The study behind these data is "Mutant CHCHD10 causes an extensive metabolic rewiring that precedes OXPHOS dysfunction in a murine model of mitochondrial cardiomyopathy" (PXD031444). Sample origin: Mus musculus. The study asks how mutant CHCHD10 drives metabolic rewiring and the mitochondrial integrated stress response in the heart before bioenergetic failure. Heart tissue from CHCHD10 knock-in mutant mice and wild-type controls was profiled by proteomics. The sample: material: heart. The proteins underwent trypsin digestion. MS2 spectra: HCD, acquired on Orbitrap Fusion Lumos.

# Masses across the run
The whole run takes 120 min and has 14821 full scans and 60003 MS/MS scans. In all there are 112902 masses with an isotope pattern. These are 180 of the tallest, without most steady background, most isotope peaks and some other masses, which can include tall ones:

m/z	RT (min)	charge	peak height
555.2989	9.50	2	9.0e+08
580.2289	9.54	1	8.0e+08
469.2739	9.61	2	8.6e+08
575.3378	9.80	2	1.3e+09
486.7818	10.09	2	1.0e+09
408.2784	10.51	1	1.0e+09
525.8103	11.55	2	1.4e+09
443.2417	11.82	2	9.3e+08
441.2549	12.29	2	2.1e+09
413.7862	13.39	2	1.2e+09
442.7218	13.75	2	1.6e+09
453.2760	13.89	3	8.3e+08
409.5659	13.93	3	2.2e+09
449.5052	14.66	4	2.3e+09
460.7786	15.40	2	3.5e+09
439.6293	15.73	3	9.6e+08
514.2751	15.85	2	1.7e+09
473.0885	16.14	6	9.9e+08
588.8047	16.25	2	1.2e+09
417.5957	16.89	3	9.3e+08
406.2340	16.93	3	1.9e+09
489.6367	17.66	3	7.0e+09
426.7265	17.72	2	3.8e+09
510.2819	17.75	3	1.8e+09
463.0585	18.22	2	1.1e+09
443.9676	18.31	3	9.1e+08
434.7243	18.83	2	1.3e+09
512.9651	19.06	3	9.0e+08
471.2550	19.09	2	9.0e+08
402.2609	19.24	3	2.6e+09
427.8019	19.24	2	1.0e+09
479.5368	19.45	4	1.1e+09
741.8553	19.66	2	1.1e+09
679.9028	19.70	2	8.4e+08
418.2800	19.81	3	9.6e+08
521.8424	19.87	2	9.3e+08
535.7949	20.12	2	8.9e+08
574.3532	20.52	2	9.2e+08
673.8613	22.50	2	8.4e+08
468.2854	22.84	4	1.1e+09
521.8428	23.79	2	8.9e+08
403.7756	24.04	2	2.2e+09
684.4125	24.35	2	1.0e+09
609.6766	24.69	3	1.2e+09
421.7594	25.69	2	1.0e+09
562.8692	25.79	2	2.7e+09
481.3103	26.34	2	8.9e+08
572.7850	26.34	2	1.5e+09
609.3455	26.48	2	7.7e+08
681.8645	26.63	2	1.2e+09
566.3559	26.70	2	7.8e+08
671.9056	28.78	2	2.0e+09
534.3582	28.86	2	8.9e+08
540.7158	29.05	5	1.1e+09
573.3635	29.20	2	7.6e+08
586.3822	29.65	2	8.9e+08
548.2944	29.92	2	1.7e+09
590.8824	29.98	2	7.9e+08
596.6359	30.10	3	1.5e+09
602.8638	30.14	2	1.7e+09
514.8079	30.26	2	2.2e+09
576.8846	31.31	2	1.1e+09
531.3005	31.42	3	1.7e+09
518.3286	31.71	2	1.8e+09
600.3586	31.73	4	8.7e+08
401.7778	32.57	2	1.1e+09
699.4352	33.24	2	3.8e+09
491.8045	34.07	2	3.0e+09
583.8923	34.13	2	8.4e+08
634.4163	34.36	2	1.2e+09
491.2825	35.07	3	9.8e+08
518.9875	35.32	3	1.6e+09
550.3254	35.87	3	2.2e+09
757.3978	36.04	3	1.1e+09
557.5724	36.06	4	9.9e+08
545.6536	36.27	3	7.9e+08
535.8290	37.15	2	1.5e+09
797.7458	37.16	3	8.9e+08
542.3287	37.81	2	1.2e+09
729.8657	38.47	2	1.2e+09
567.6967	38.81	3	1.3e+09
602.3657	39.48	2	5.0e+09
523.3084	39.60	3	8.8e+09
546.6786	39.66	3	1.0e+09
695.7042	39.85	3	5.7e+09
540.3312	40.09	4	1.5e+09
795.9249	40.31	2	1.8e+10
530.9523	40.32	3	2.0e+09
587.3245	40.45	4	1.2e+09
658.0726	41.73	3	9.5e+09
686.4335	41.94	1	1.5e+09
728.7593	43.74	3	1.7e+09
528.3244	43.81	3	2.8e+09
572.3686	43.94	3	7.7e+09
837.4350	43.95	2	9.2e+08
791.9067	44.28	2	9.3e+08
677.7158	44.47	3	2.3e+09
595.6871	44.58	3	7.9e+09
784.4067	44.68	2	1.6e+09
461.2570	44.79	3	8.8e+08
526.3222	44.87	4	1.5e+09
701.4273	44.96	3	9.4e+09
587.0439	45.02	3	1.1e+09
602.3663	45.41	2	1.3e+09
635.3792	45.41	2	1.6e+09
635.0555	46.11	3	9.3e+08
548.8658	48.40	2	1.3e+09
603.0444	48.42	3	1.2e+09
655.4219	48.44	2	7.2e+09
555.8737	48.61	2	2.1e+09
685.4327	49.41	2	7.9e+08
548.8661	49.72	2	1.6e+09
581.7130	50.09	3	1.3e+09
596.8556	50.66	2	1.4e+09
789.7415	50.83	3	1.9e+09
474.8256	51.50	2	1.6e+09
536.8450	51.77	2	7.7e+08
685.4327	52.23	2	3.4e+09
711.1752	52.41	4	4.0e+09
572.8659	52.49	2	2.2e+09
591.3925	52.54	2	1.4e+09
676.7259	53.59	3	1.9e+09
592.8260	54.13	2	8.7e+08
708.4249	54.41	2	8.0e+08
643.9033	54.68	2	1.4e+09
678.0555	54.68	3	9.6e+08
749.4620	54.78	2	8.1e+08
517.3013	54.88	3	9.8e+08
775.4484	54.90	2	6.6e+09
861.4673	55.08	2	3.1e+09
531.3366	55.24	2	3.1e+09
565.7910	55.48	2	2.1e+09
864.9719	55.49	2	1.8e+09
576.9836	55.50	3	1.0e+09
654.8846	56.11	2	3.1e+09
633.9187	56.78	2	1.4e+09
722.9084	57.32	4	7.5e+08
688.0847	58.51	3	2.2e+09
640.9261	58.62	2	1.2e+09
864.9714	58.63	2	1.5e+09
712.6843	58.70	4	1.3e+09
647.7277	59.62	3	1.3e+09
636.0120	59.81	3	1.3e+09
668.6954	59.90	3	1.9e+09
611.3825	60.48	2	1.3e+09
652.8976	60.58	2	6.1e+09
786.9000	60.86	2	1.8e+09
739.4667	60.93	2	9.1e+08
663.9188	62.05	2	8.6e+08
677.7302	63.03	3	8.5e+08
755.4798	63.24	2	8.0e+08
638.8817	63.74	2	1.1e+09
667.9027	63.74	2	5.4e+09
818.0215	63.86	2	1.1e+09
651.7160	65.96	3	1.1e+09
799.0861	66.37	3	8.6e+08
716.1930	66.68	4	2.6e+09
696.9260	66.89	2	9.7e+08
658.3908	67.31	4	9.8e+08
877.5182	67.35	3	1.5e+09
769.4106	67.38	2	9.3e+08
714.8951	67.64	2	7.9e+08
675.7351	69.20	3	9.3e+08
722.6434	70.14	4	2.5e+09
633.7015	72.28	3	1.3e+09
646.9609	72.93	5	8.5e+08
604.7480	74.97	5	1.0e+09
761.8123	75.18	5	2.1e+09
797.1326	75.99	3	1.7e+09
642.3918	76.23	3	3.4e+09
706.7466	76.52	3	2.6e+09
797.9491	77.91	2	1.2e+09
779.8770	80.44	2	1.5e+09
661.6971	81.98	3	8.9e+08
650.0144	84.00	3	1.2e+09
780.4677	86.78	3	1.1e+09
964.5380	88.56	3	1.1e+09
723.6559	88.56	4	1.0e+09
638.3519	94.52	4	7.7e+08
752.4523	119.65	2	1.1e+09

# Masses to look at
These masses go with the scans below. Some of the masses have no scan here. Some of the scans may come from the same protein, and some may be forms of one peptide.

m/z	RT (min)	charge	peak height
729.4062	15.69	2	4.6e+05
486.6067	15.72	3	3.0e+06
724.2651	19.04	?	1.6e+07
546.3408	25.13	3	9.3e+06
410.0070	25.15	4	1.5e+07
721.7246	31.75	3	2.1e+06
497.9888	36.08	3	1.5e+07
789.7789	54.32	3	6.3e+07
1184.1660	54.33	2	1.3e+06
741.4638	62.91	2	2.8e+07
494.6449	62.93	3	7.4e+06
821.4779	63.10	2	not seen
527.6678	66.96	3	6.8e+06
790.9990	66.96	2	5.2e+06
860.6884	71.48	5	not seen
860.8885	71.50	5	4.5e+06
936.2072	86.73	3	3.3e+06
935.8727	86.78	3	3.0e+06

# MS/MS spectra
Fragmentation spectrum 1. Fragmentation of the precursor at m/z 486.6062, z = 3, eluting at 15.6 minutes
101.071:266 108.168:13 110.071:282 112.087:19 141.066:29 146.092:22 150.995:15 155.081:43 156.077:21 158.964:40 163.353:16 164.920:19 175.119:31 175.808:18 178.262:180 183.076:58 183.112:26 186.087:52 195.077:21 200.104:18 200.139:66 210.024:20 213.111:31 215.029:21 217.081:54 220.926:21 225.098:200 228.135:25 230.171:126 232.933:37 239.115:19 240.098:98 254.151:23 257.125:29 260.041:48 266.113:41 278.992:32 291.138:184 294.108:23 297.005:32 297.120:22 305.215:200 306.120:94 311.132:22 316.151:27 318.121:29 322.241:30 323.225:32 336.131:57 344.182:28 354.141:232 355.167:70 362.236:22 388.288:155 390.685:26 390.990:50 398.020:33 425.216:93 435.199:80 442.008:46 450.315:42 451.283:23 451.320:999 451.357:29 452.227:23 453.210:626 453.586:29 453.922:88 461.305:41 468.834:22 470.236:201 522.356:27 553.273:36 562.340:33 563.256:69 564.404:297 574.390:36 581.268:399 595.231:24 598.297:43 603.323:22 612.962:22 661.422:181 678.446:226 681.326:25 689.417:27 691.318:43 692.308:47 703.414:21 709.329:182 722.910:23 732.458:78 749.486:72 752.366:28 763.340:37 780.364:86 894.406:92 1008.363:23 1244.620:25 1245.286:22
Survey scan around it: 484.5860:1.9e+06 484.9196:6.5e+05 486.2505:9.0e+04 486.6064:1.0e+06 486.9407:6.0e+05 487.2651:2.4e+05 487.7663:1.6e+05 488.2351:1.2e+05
Peak identities:
mz,ion
451.320,y1 +K(tmtpro)
564.404,y2 +L
678.446,y3 +N
749.486,y4 +A
225.098,b2 +HS
354.141,b3 +E
453.210,b4 +V
581.268,b5 +Q
291.138,b5^2
709.329,b6 +Q
355.167,b6^2
780.364,b7 +A
390.685,b7^2
894.406,b8 +N
661.422,y3-NH3
732.458,y4-NH3
336.131,b3-H2O
435.199,b4-H2O
563.256,b5-H2O
691.318,b6-H2O
763.340,b7-NH3
425.216,a4
553.273,a5
752.366,a7
186.087,internal-AN
200.104,internal-QA
200.139,internal-VQ-CO
217.081,internal-SE
228.135,internal-VQ
257.125,internal-QQ
316.151,internal-SEV
101.071,Q immonium
110.071,H immonium
305.215,whole tag
Sequence: HSEVQQANLK(tmtpro)
Probability correct: 0.99
Alternatives: -
From: Coatomer subunit beta' (Copb2, O55029)

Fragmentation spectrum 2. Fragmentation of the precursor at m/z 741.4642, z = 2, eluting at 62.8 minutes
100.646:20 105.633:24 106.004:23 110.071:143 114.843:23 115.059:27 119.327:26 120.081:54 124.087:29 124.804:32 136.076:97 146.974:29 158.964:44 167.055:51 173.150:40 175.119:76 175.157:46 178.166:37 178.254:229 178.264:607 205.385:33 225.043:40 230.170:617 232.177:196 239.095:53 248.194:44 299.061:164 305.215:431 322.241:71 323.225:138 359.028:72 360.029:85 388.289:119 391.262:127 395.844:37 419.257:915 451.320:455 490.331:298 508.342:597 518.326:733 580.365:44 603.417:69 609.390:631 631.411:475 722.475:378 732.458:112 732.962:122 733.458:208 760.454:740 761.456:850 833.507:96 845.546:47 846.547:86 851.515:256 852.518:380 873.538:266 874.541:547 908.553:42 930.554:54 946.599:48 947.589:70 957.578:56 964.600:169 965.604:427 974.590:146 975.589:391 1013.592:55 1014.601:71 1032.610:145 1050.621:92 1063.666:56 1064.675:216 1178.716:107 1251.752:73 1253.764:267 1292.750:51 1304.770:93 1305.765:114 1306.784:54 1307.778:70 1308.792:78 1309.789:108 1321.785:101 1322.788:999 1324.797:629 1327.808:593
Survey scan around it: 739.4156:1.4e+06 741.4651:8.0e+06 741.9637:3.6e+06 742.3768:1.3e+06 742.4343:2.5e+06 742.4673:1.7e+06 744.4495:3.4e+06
Peak identities:
mz,ion
451.320,y1 +K(tmtpro)
508.342,y2 +G
609.390,y3 +T
722.475,y4 +L
851.515,y5 +E
964.600,y6 +L
1063.666,y7 +V
419.257,b1 +(tmtpro)-N
518.326,b2 +V
631.411,b3 +L
760.454,b4 +E
873.538,b5 +L
974.590,b6 +T
833.507,y5-H2O
1013.592,b7-H2O
391.262,a1
490.331,a2
603.417,a3
845.546,a5
732.458,prec-H2O^2
305.215,whole tag
732.962,prec-H2O^2 13C
733.458,prec-H2O^2 13C2
Sequence: (tmtpro)-NVLELTGK(tmtpro)
Probability correct: 0.99
Alternatives: -
From: Glutamine amidotransferase-like class 1 domain-containing protein 3, mitochondrial (Gatd3, Q9D172)

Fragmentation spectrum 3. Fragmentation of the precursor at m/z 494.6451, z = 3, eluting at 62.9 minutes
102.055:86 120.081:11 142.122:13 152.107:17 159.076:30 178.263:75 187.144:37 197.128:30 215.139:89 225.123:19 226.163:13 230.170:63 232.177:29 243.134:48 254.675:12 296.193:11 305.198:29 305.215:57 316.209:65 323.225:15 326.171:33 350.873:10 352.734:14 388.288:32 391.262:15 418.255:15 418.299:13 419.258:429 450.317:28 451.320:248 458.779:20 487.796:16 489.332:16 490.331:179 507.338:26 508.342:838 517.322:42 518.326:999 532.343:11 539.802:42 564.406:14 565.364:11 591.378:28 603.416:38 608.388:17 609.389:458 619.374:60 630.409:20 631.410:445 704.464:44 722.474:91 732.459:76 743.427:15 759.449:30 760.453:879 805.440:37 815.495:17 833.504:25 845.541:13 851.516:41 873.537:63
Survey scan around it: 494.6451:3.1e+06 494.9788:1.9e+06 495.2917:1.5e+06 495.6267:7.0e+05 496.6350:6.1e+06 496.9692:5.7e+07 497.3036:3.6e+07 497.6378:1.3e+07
The same neutral mass as scan 2, at another charge and at about the same time. Recurring here: scan 2's b3, b4, b5, y1, y2, y3, y4 and y5.
Peak identities:
mz,ion
451.320,y1 +K(tmtpro)
226.163,y1^2
508.342,y2 +G
254.675,y2^2
609.389,y3 +T
305.198,y3^2
722.474,y4 +L
851.516,y5 +E
532.343,y7^2 +VL
419.258,b1 +(tmtpro)-N
518.326,b2 +V
631.410,b3 +L
760.453,b4 +E
873.537,b5 +L
591.378,y3-H2O
296.193,y3-H2O^2
704.464,y4-H2O
352.734,y4-H2O^2
833.504,y5-H2O
743.427,b4-NH3
391.262,a1
490.331,a2
603.416,a3
732.459,a4
845.541,a5
159.076,internal-TG
187.144,internal-LT-CO
197.128,internal-LT-H2O
215.139,internal-LT
225.123,internal-LE-H2O
243.134,internal-LE
102.055,E immonium
305.215,whole tag
Sequence: (tmtpro)-NVLELTGK(tmtpro)
Probability correct: 0.99
Alternatives: -
From: Glutamine amidotransferase-like class 1 domain-containing protein 3, mitochondrial (Gatd3, Q9D172)

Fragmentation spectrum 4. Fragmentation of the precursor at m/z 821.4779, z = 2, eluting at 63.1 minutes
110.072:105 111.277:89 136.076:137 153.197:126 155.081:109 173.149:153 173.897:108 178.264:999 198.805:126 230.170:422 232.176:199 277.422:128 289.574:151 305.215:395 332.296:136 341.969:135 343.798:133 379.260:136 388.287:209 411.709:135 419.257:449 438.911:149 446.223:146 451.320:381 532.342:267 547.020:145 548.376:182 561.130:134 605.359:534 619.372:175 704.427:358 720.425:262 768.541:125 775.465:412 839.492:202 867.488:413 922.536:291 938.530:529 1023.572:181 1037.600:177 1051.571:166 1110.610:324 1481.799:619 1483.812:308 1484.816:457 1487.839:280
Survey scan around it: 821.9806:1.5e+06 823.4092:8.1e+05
Peak identities:
mz,ion
451.320,y1 +K(tmtpro)
605.359,y3 +D(-h2o)G
704.427,y4 +V
775.465,y5 +A
922.536,y6 +F
1023.572,y7 +T
1110.610,y8 +S
419.257,b1 +(tmtpro)-N
532.342,b2 +L
619.372,b3 +S
720.425,b4 +T
867.488,b5 +F
938.530,b6 +A
1037.600,b7 +V
839.492,a5
305.215,whole tag
Sequence: (tmtpro)-NLSTFAVD(-h2o)GK(tmtpro)
Probability correct: 0.85
Alternatives: -
From: Glutamine amidotransferase-like class 1 domain-containing protein 3, mitochondrial (Gatd3, Q9D172)

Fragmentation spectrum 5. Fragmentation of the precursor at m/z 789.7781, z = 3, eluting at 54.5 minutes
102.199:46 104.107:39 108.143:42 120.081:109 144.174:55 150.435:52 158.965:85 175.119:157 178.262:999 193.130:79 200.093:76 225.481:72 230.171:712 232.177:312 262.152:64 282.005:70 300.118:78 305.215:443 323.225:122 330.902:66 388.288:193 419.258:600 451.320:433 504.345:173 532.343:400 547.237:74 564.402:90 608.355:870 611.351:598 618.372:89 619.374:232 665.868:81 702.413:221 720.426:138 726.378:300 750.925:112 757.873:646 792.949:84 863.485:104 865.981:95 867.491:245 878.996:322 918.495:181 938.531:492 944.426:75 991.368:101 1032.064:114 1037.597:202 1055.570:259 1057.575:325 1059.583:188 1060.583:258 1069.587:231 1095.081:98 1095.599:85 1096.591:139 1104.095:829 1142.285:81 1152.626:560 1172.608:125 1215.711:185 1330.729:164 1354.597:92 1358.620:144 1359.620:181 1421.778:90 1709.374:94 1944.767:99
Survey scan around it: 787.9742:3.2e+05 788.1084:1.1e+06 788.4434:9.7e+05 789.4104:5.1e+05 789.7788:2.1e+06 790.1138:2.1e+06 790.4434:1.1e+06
Compared with scan 4, the neutral mass is about 725.37 Da heavier. The peaks in common include scan 4's b1, b2, b3, b4, b5, b6, b7 and y1. Shifted by that mass: that scan's y3 to 1330.729 (y6 here).
Peak identities:
mz,ion
451.320,y1 +K(tmtpro)
611.351,y2 +C(cam)
726.378,y3 +D
1215.711,y5 +GK(tmtpro)
608.355,y5^2
1330.729,y6 +D
665.868,y6^2
750.925,y8^2 +AV
918.495,y11^2 +STF
419.258,b1 +(tmtpro)-N
532.343,b2 +L
619.374,b3 +S
720.426,b4 +T
867.491,b5 +F
938.531,b6 +A
1037.597,b7 +V
1152.626,b8 +D
878.996,b11^2 +GK(tmtpro)D
865.981,y10-H2O^2
702.413,b4-H2O
504.345,a2
120.081,F immonium
305.215,whole tag
Sequence: (tmtpro)-NLSTFAVDGK(tmtpro)DC(cam)K(tmtpro)
Probability correct: 0.99
Alternatives: -
From: Glutamine amidotransferase-like class 1 domain-containing protein 3, mitochondrial (Gatd3, Q9D172)

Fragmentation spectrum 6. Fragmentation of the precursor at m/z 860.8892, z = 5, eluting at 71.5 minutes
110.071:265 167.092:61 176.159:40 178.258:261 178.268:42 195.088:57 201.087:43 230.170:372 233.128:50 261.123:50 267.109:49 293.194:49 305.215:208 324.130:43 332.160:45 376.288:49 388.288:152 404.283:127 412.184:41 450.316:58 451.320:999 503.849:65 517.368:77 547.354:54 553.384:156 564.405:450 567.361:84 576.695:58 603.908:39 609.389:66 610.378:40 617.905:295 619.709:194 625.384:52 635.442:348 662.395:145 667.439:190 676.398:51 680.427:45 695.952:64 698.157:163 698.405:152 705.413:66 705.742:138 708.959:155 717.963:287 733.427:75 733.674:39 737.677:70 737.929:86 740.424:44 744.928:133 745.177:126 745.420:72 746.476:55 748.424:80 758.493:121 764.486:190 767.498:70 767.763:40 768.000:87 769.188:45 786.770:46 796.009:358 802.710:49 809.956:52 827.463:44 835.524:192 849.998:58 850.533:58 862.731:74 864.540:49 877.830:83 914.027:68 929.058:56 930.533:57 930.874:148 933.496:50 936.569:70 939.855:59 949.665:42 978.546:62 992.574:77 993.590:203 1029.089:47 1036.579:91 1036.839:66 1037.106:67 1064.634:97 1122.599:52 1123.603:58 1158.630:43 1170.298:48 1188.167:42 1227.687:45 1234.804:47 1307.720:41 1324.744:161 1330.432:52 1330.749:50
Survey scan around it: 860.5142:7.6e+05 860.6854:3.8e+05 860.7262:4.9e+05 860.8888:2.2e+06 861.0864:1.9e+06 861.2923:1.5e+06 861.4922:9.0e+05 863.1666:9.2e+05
Peak identities:
mz,ion
451.320,y1 +K(tmtpro)
564.405,y2 +I
635.442,y3 +A
764.486,y4 +E
835.524,y5 +A
936.569,y6 +T
993.590,y7 +G
1064.634,y8 +A
1227.687,y9 +Y
1324.744,y10 +P
1029.089,y14^2
404.283,b1 +(tmtpro)-V
517.368,b2 +I
949.665,b3 +K(tmtpro)
503.849,b4^2 +G
553.384,b5^2 +V
1234.804,b6 +E
617.905,b6^2
667.439,b7^2 +V
717.963,b8^2 +T
767.498,b9^2 +V
796.009,b10^2 +G
864.540,b11^2 +H
576.695,b11^3
929.058,b12^2 +E
619.709,b12^3
662.395,b13^3 +Q
705.413,b14^3 +E
748.424,b15^3 +E
930.533,b18^3 +GGK(tmtpro)
992.574,b19^3 +W
746.476,y4-H2O
1307.720,y10-NH3
609.389,b6-NH3^2
708.959,b8-H2O^2
758.493,b9-H2O^2
376.288,a1
167.092,internal-GH-CO
195.088,internal-GH
201.087,internal-AE
233.128,internal-PY-CO
261.123,internal-PY
267.109,internal-HE
324.130,internal-GHE
332.160,internal-PYA
547.354,internal-GGK(tmtpro)
676.398,internal-EGGK(tmtpro)
733.427,internal-GGK(tmtpro)W
110.071,H immonium
305.215,whole tag
705.742,b14^3 13C
768.000,b9^2 13C
930.874,b18^3 13C
Sequence: (tmtpro)-VIK(tmtpro)GVEVTVGHEQEEGGK(tmtpro)WPYAGTAEAIK(tmtpro) picked at isotope +1
Probability correct: 0.95
Alternatives: -
From: Glutamine amidotransferase-like class 1 domain-containing protein 3, mitochondrial (Gatd3, Q9D172)

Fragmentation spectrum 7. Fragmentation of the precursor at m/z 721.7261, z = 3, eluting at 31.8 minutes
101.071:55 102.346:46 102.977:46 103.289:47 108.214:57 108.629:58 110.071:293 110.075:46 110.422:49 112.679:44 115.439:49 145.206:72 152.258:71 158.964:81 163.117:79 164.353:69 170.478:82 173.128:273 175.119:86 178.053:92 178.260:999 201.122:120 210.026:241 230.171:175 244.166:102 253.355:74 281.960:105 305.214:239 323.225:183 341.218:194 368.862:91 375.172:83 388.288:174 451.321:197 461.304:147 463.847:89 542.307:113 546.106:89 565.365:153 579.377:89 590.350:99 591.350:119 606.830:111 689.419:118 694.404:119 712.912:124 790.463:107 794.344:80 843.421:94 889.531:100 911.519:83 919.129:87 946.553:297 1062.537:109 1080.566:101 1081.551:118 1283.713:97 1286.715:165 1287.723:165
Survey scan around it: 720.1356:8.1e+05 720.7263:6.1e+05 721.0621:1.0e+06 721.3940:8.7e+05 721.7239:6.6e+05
Peak identities:
mz,ion
451.321,y1 +K(tmtpro)
565.365,y3 +GG
694.404,y4 +E
1080.566,y7 +EQE
461.304,b2 +(tmtpro)-GV
590.350,b3 +E
689.419,b4 +V
790.463,b5 +T
889.531,b6 +V
946.553,b7 +G
542.307,b8^2 +H
606.830,b9^2 +E
1062.537,y7-H2O
843.421,y13-NH3^2
101.071,Q immonium
110.071,H immonium
305.214,whole tag
Sequence: (tmtpro)-GVEVTVGHEQEEGGK(tmtpro)
Probability correct: 0.99
Alternatives: -
From: Glutamine amidotransferase-like class 1 domain-containing protein 3, mitochondrial (Gatd3, Q9D172)

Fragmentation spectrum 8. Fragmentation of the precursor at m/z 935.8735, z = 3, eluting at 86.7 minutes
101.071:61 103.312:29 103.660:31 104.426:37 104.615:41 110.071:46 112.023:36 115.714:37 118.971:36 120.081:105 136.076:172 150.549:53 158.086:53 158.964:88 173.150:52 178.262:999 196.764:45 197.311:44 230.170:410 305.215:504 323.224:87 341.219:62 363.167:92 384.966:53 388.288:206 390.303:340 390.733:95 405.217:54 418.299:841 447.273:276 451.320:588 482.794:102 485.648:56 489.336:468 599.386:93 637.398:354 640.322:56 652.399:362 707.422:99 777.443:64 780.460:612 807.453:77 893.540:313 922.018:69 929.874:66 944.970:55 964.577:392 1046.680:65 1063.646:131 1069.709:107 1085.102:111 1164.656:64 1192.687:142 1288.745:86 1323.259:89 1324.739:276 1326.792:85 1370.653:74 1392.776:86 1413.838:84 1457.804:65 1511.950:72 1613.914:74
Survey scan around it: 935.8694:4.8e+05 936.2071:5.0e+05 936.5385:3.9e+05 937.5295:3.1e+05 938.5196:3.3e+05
Peak identities:
mz,ion
451.320,y1 +K(tmtpro)
637.398,y2 +W
1069.709,y3 +K(tmtpro)
599.386,y4^2 +Q
1326.792,y5 +E
1413.838,y6 +S
707.422,y6^2
1613.914,y8 +AE
807.453,y8^2
418.299,b1 +(tmtpro)-I
489.336,b2 +A
652.399,b3 +Y
780.460,b4 +Q
893.540,b5 +L
964.577,b6 +A
1063.646,b7 +V
1192.687,b8 +E
1392.776,b10 +AE
1085.102,b14^2
390.303,a1
929.874,prec-H2O^3
363.167,internal-AYQ
777.443,internal-SEQK(tmtpro)
101.071,Q immonium
136.076,Y immonium
305.215,whole tag
Sequence: (tmtpro)-IAYQLAVEAESEQK(tmtpro)WK(tmtpro)
Probability correct: 0.99
Alternatives: -
From: Coatomer subunit beta' (Copb2, O55029)

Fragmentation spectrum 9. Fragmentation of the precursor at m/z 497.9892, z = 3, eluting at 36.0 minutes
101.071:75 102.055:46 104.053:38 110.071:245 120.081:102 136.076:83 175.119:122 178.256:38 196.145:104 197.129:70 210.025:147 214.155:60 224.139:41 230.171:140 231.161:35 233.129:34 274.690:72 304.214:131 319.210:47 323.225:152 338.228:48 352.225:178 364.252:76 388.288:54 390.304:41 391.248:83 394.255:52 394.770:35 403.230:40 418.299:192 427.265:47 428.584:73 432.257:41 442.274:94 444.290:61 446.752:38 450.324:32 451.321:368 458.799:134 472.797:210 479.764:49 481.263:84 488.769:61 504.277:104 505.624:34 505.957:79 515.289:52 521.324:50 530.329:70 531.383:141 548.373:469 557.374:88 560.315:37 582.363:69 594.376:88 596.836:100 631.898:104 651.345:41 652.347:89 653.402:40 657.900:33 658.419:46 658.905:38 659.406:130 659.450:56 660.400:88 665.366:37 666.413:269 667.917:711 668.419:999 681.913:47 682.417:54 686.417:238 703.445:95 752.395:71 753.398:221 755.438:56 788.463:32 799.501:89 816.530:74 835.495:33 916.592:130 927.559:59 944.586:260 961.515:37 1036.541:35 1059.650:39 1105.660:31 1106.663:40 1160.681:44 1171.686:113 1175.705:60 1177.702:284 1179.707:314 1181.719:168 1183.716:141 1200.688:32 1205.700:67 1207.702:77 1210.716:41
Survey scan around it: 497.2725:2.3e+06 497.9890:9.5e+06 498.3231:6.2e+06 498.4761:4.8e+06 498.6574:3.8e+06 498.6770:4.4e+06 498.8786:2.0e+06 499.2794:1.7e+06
Peak identities:
mz,ion
451.321,y1 +K(tmtpro)
548.373,y2 +P
274.690,y2^2
231.161,b1^2 +(tmtpro)-R
703.445,b3 +IE
352.225,b3^2
816.530,b4 +I
944.586,b5 +Q
472.797,b5^2
521.324,b6^2 +P
658.419,y3-H2O
659.406,y3-NH3
557.374,b2-NH3
686.417,b3-NH3
799.501,b4-NH3
927.559,b5-NH3
916.592,a5
101.071,Q immonium
102.055,E immonium
Sequence: (tmtpro)-RIEIQPK(tmtpro)
Probability correct: 0.95
Alternatives: -
From: Coatomer subunit beta' (Copb2, O55029)

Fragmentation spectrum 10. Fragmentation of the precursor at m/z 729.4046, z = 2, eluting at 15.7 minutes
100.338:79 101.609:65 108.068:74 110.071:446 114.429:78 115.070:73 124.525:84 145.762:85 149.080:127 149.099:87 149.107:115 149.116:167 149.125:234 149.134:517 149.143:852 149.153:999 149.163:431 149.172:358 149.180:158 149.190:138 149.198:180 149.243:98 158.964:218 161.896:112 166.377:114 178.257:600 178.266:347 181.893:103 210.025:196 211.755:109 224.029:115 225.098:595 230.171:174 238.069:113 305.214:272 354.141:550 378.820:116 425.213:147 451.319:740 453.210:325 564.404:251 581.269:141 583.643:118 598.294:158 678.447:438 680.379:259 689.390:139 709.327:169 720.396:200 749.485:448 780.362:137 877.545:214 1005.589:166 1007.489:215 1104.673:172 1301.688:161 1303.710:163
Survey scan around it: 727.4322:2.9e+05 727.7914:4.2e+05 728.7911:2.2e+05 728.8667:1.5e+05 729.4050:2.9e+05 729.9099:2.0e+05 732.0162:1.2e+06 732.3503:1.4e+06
The same neutral mass as scan 1, at another charge and at about the same time. Shared peaks include that scan's b4, b5, b6, b7, y1, y2, y3 and y4.
Peak identities:
mz,ion
451.319,y1 +K(tmtpro)
564.404,y2 +L
678.447,y3 +N
749.485,y4 +A
877.545,y5 +Q
1104.673,y7 +VQ
225.098,b2 +HS
354.141,b3 +E
453.210,b4 +V
581.269,b5 +Q
709.327,b6 +Q
780.362,b7 +A
1007.489,b9 +NL
1303.710,y9-NH3
425.213,a4
720.396,prec-H2O^2
110.071,H immonium
305.214,whole tag
Sequence: HSEVQQANLK(tmtpro)
Probability correct: 0.99
Alternatives: -
From: Coatomer subunit beta' (Copb2, O55029)

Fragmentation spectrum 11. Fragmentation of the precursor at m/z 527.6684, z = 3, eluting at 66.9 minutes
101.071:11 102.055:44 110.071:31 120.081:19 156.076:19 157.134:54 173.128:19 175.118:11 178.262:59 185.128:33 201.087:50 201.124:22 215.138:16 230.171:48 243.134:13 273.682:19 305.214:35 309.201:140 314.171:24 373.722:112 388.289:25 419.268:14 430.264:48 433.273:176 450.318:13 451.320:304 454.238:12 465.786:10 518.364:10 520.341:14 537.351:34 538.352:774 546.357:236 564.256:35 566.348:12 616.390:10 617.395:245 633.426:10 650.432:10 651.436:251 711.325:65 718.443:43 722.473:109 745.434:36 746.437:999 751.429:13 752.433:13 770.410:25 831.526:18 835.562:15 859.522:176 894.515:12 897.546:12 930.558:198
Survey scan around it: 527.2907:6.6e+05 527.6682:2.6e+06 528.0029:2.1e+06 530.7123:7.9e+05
Peak identities:
mz,ion
451.320,y1 +K(tmtpro)
538.352,y2 +S
651.436,y3 +I
722.473,y4 +A
835.562,y5 +L
433.273,b1 +(tmtpro)-Q
546.357,b2 +L
617.395,b3 +A
746.437,b4 +E
859.522,b5 +L
930.558,b6 +A
520.341,y2-H2O
633.426,y3-H2O
566.348,y8-NH3^2
518.364,a2
718.443,a4
831.526,a5
157.134,internal-LA-CO
173.128,internal-IS-CO
185.128,internal-LA
201.087,internal-AE
201.124,internal-IS
215.138,internal-EL-CO
243.134,internal-EL
314.171,internal-LAE
101.071,Q immonium
102.055,E immonium
305.214,whole tag
Sequence: (tmtpro)-QLAELAISK(tmtpro)
Probability correct: 0.99
Alternatives: -
From: Coatomer subunit beta' (Copb2, O55029)

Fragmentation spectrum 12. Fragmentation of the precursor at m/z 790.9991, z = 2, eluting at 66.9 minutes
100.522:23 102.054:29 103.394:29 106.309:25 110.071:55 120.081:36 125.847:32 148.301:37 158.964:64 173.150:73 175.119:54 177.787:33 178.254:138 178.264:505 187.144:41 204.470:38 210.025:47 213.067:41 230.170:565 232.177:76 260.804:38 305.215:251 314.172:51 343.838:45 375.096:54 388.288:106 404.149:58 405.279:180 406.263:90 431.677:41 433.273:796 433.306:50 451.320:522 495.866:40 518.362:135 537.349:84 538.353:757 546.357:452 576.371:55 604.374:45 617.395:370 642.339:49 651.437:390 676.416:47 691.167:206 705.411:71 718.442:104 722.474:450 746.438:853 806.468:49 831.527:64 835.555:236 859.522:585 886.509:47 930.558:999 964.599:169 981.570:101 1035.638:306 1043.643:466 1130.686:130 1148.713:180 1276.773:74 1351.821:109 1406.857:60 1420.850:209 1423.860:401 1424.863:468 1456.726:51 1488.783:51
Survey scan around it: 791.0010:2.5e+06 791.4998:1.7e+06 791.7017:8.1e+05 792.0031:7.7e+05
The same neutral mass as scan 11, at another charge and at about the same time. Shared peaks include that scan's b4, b5, b6, y1, y2, y3, y4 and y5.
Peak identities:
mz,ion
451.320,y1 +K(tmtpro)
538.353,y2 +S
651.437,y3 +I
722.474,y4 +A
835.555,y5 +L
964.599,y6 +E
1035.638,y7 +A
1148.713,y8 +L
433.273,b1 +(tmtpro)-Q
546.357,b2 +L
617.395,b3 +A
746.438,b4 +E
859.522,b5 +L
930.558,b6 +A
1043.643,b7 +I
433.306,y1-H2O
405.279,a1
518.362,a2
718.442,a4
831.527,a5
314.172,internal-LAE
102.054,E immonium
305.215,whole tag
Sequence: (tmtpro)-QLAELAISK(tmtpro)
Probability correct: 0.99
Alternatives: -
From: Coatomer subunit beta' (Copb2, O55029)

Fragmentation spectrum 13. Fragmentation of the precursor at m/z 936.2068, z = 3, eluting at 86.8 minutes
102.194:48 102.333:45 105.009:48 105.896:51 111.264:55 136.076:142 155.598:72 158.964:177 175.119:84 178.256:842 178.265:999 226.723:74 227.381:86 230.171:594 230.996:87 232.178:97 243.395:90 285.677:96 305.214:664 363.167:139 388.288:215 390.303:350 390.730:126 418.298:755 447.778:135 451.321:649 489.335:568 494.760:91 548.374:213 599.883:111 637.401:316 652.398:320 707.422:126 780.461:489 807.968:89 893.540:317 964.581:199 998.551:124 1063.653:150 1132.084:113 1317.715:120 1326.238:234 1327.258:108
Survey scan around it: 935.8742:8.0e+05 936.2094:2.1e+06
Peak identities:
mz,ion
451.321,y1 +K(tmtpro)
637.401,y2 +W
707.422,y6^2
418.298,b1 +(tmtpro)-I
489.335,b2 +A
652.398,b3 +Y
780.461,b4 +Q
893.540,b5 +L
964.581,b6 +A
1063.653,b7 +V
390.303,a1
363.167,internal-AYQ
136.076,Y immonium
305.214,whole tag
Sequence: (tmtpro)-IAYQLAVEAESEQK(tmtpro)WK(tmtpro) picked at isotope +1
Probability correct: 0.99
Alternatives: -
From: Coatomer subunit beta' (Copb2, O55029)

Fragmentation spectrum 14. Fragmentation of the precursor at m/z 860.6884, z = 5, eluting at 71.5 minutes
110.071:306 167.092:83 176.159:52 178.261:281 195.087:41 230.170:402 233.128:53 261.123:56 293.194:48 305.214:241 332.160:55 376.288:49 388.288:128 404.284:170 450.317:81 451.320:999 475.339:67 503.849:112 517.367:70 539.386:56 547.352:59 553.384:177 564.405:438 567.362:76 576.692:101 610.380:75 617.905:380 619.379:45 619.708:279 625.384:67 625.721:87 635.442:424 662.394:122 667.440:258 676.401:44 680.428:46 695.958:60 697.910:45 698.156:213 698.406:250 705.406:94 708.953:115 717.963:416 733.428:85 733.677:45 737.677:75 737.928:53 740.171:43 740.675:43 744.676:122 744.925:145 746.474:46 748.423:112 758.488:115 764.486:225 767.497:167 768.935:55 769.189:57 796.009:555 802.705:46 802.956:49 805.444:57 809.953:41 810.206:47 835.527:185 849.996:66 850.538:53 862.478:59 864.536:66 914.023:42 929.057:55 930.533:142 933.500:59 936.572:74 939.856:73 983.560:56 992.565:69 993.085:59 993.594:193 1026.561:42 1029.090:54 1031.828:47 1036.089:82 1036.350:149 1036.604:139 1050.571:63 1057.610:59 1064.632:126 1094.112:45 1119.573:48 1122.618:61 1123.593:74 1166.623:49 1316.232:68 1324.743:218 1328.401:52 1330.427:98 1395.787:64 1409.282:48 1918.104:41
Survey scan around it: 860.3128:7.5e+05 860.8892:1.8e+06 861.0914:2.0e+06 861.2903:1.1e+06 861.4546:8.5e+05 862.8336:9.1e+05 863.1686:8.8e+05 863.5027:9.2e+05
Peak identities:
mz,ion
451.320,y1 +K(tmtpro)
564.405,y2 +I
635.442,y3 +A
764.486,y4 +E
835.527,y5 +A
936.572,y6 +T
993.594,y7 +G
1064.632,y8 +A
1324.743,y10 +PY
1029.090,y14^2
404.284,b1 +(tmtpro)-V
517.367,b2 +I
475.339,b3^2 +K(tmtpro)
503.849,b4^2 +G
553.384,b5^2 +V
617.905,b6^2 +E
667.440,b7^2 +V
717.963,b8^2 +T
767.497,b9^2 +V
796.009,b10^2 +G
864.536,b11^2 +H
576.692,b11^3
929.057,b12^2 +E
619.708,b12^3
993.085,b13^2 +Q
662.394,b13^3
1057.610,b14^2 +E
705.406,b14^3
748.423,b15^3 +E
930.533,b18^3 +GGK(tmtpro)
992.565,b19^3 +W
746.474,y4-H2O
708.953,b8-H2O^2
758.488,b9-H2O^2
376.288,a1
167.092,internal-GH-CO
195.087,internal-GH
233.128,internal-PY-CO
261.123,internal-PY
332.160,internal-PYA
547.352,internal-GGK(tmtpro)
733.428,internal-GGK(tmtpro)W
110.071,H immonium
305.214,whole tag
Sequence: (tmtpro)-VIK(tmtpro)GVEVTVGHEQEEGGK(tmtpro)WPYAGTAEAIK(tmtpro)
Probability correct: 0.99
Alternatives: -
From: Glutamine amidotransferase-like class 1 domain-containing protein 3, mitochondrial (Gatd3, Q9D172)

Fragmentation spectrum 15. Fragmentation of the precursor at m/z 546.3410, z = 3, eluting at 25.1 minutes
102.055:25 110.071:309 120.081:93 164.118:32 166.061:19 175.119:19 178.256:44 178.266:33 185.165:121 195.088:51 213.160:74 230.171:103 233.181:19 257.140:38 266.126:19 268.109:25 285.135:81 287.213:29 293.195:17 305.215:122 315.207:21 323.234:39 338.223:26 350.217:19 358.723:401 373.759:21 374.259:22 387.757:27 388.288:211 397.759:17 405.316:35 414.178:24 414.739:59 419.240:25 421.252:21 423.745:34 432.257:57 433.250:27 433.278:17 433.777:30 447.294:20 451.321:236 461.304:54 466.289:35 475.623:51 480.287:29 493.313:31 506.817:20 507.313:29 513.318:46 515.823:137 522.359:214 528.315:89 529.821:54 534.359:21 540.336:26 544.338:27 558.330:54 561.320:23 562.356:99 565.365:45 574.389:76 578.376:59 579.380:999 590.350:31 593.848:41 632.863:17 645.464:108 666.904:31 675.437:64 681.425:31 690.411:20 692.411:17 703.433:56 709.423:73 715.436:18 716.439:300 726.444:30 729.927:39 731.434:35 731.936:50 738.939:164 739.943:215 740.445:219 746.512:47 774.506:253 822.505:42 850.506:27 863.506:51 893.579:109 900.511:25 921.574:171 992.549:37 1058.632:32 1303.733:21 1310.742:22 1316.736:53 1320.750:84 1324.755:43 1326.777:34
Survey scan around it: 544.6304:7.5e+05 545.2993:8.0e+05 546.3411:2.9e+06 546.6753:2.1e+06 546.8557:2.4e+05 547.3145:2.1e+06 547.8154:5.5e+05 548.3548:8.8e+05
Peak identities:
mz,ion
451.321,y1 +K(tmtpro)
522.359,y2 +A
579.380,y3 +G
716.439,y4 +H
358.723,y4^2
863.506,y5 +F
432.257,y5^2
992.549,y6 +E
475.623,y7^3 +K(tmtpro)
513.318,y8^3 +L
213.160,b2 +VL
645.464,b3 +K(tmtpro)
323.234,b3^2
774.506,b4 +E
387.757,b4^2
921.574,b5 +F
1058.632,b6 +H
529.821,b6^2
558.330,b7^2 +G
593.848,b8^2 +A
562.356,y3-NH3
423.745,y5-NH3^2
185.165,a2
746.512,a4
893.579,a5
540.336,prec-H2O^3
195.088,internal-HG
257.140,internal-FH-CO
266.126,internal-HGA
285.135,internal-FH
414.178,internal-EFH
675.437,internal-LK(tmtpro)E
709.423,internal-K(tmtpro)EF
822.505,internal-LK(tmtpro)EF
102.055,E immonium
110.071,H immonium
120.081,F immonium
305.215,whole tag
Sequence: VLK(tmtpro)EFHGAK(tmtpro)
Probability correct: 0.99
Alternatives: -
From: Glutamine amidotransferase-like class 1 domain-containing protein 3, mitochondrial (Gatd3, Q9D172)

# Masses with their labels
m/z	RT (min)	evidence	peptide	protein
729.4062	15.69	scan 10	HSEVQQANLK(tmtpro)	Copb2
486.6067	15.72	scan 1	HSEVQQANLK(tmtpro)	Copb2
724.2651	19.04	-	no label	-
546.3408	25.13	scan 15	VLK(tmtpro)EFHGAK(tmtpro)	Gatd3
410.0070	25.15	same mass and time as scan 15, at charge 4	VLK(tmtpro)EFHGAK(tmtpro)	Gatd3
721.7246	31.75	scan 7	(tmtpro)-GVEVTVGHEQEEGGK(tmtpro)	Gatd3
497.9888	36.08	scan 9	(tmtpro)-RIEIQPK(tmtpro)	Copb2
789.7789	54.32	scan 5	(tmtpro)-NLSTFAVDGK(tmtpro)DC(cam)K(tmtpro)	Gatd3
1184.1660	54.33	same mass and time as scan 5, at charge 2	(tmtpro)-NLSTFAVDGK(tmtpro)DC(cam)K(tmtpro)	Gatd3
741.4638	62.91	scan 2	(tmtpro)-NVLELTGK(tmtpro)	Gatd3
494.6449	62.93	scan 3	(tmtpro)-NVLELTGK(tmtpro)	Gatd3
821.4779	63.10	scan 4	(tmtpro)-NLSTFAVD(-h2o)GK(tmtpro)	Gatd3
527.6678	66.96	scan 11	(tmtpro)-QLAELAISK(tmtpro)	Copb2
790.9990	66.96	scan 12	(tmtpro)-QLAELAISK(tmtpro)	Copb2
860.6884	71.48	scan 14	(tmtpro)-VIK(tmtpro)GVEVTVGHEQEEGGK(tmtpro)WPYAGTAEAIK(tmtpro)	Gatd3
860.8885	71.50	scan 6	(tmtpro)-VIK(tmtpro)GVEVTVGHEQEEGGK(tmtpro)WPYAGTAEAIK(tmtpro) picked at isotope +1	Gatd3
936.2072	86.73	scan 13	(tmtpro)-IAYQLAVEAESEQK(tmtpro)WK(tmtpro) picked at isotope +1	Copb2
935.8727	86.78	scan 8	(tmtpro)-IAYQLAVEAESEQK(tmtpro)WK(tmtpro)	Copb2

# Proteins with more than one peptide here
- Scans 1, 8, 9, 10, 11, 12 and 13: 4 peptides of Coatomer subunit beta' (Copb2, O55029). These scans cover residues 319-328, 460-466 and 656-680 of its 905 residues.
- Scans 2, 3, 4, 5, 6, 7, 14 and 15: 6 peptides of Glutamine amidotransferase-like class 1 domain-containing protein 3, mitochondrial (Gatd3, Q9D172). These scans cover residues 140-152, 160-168, 184-212 and 259-266 of its 266 residues.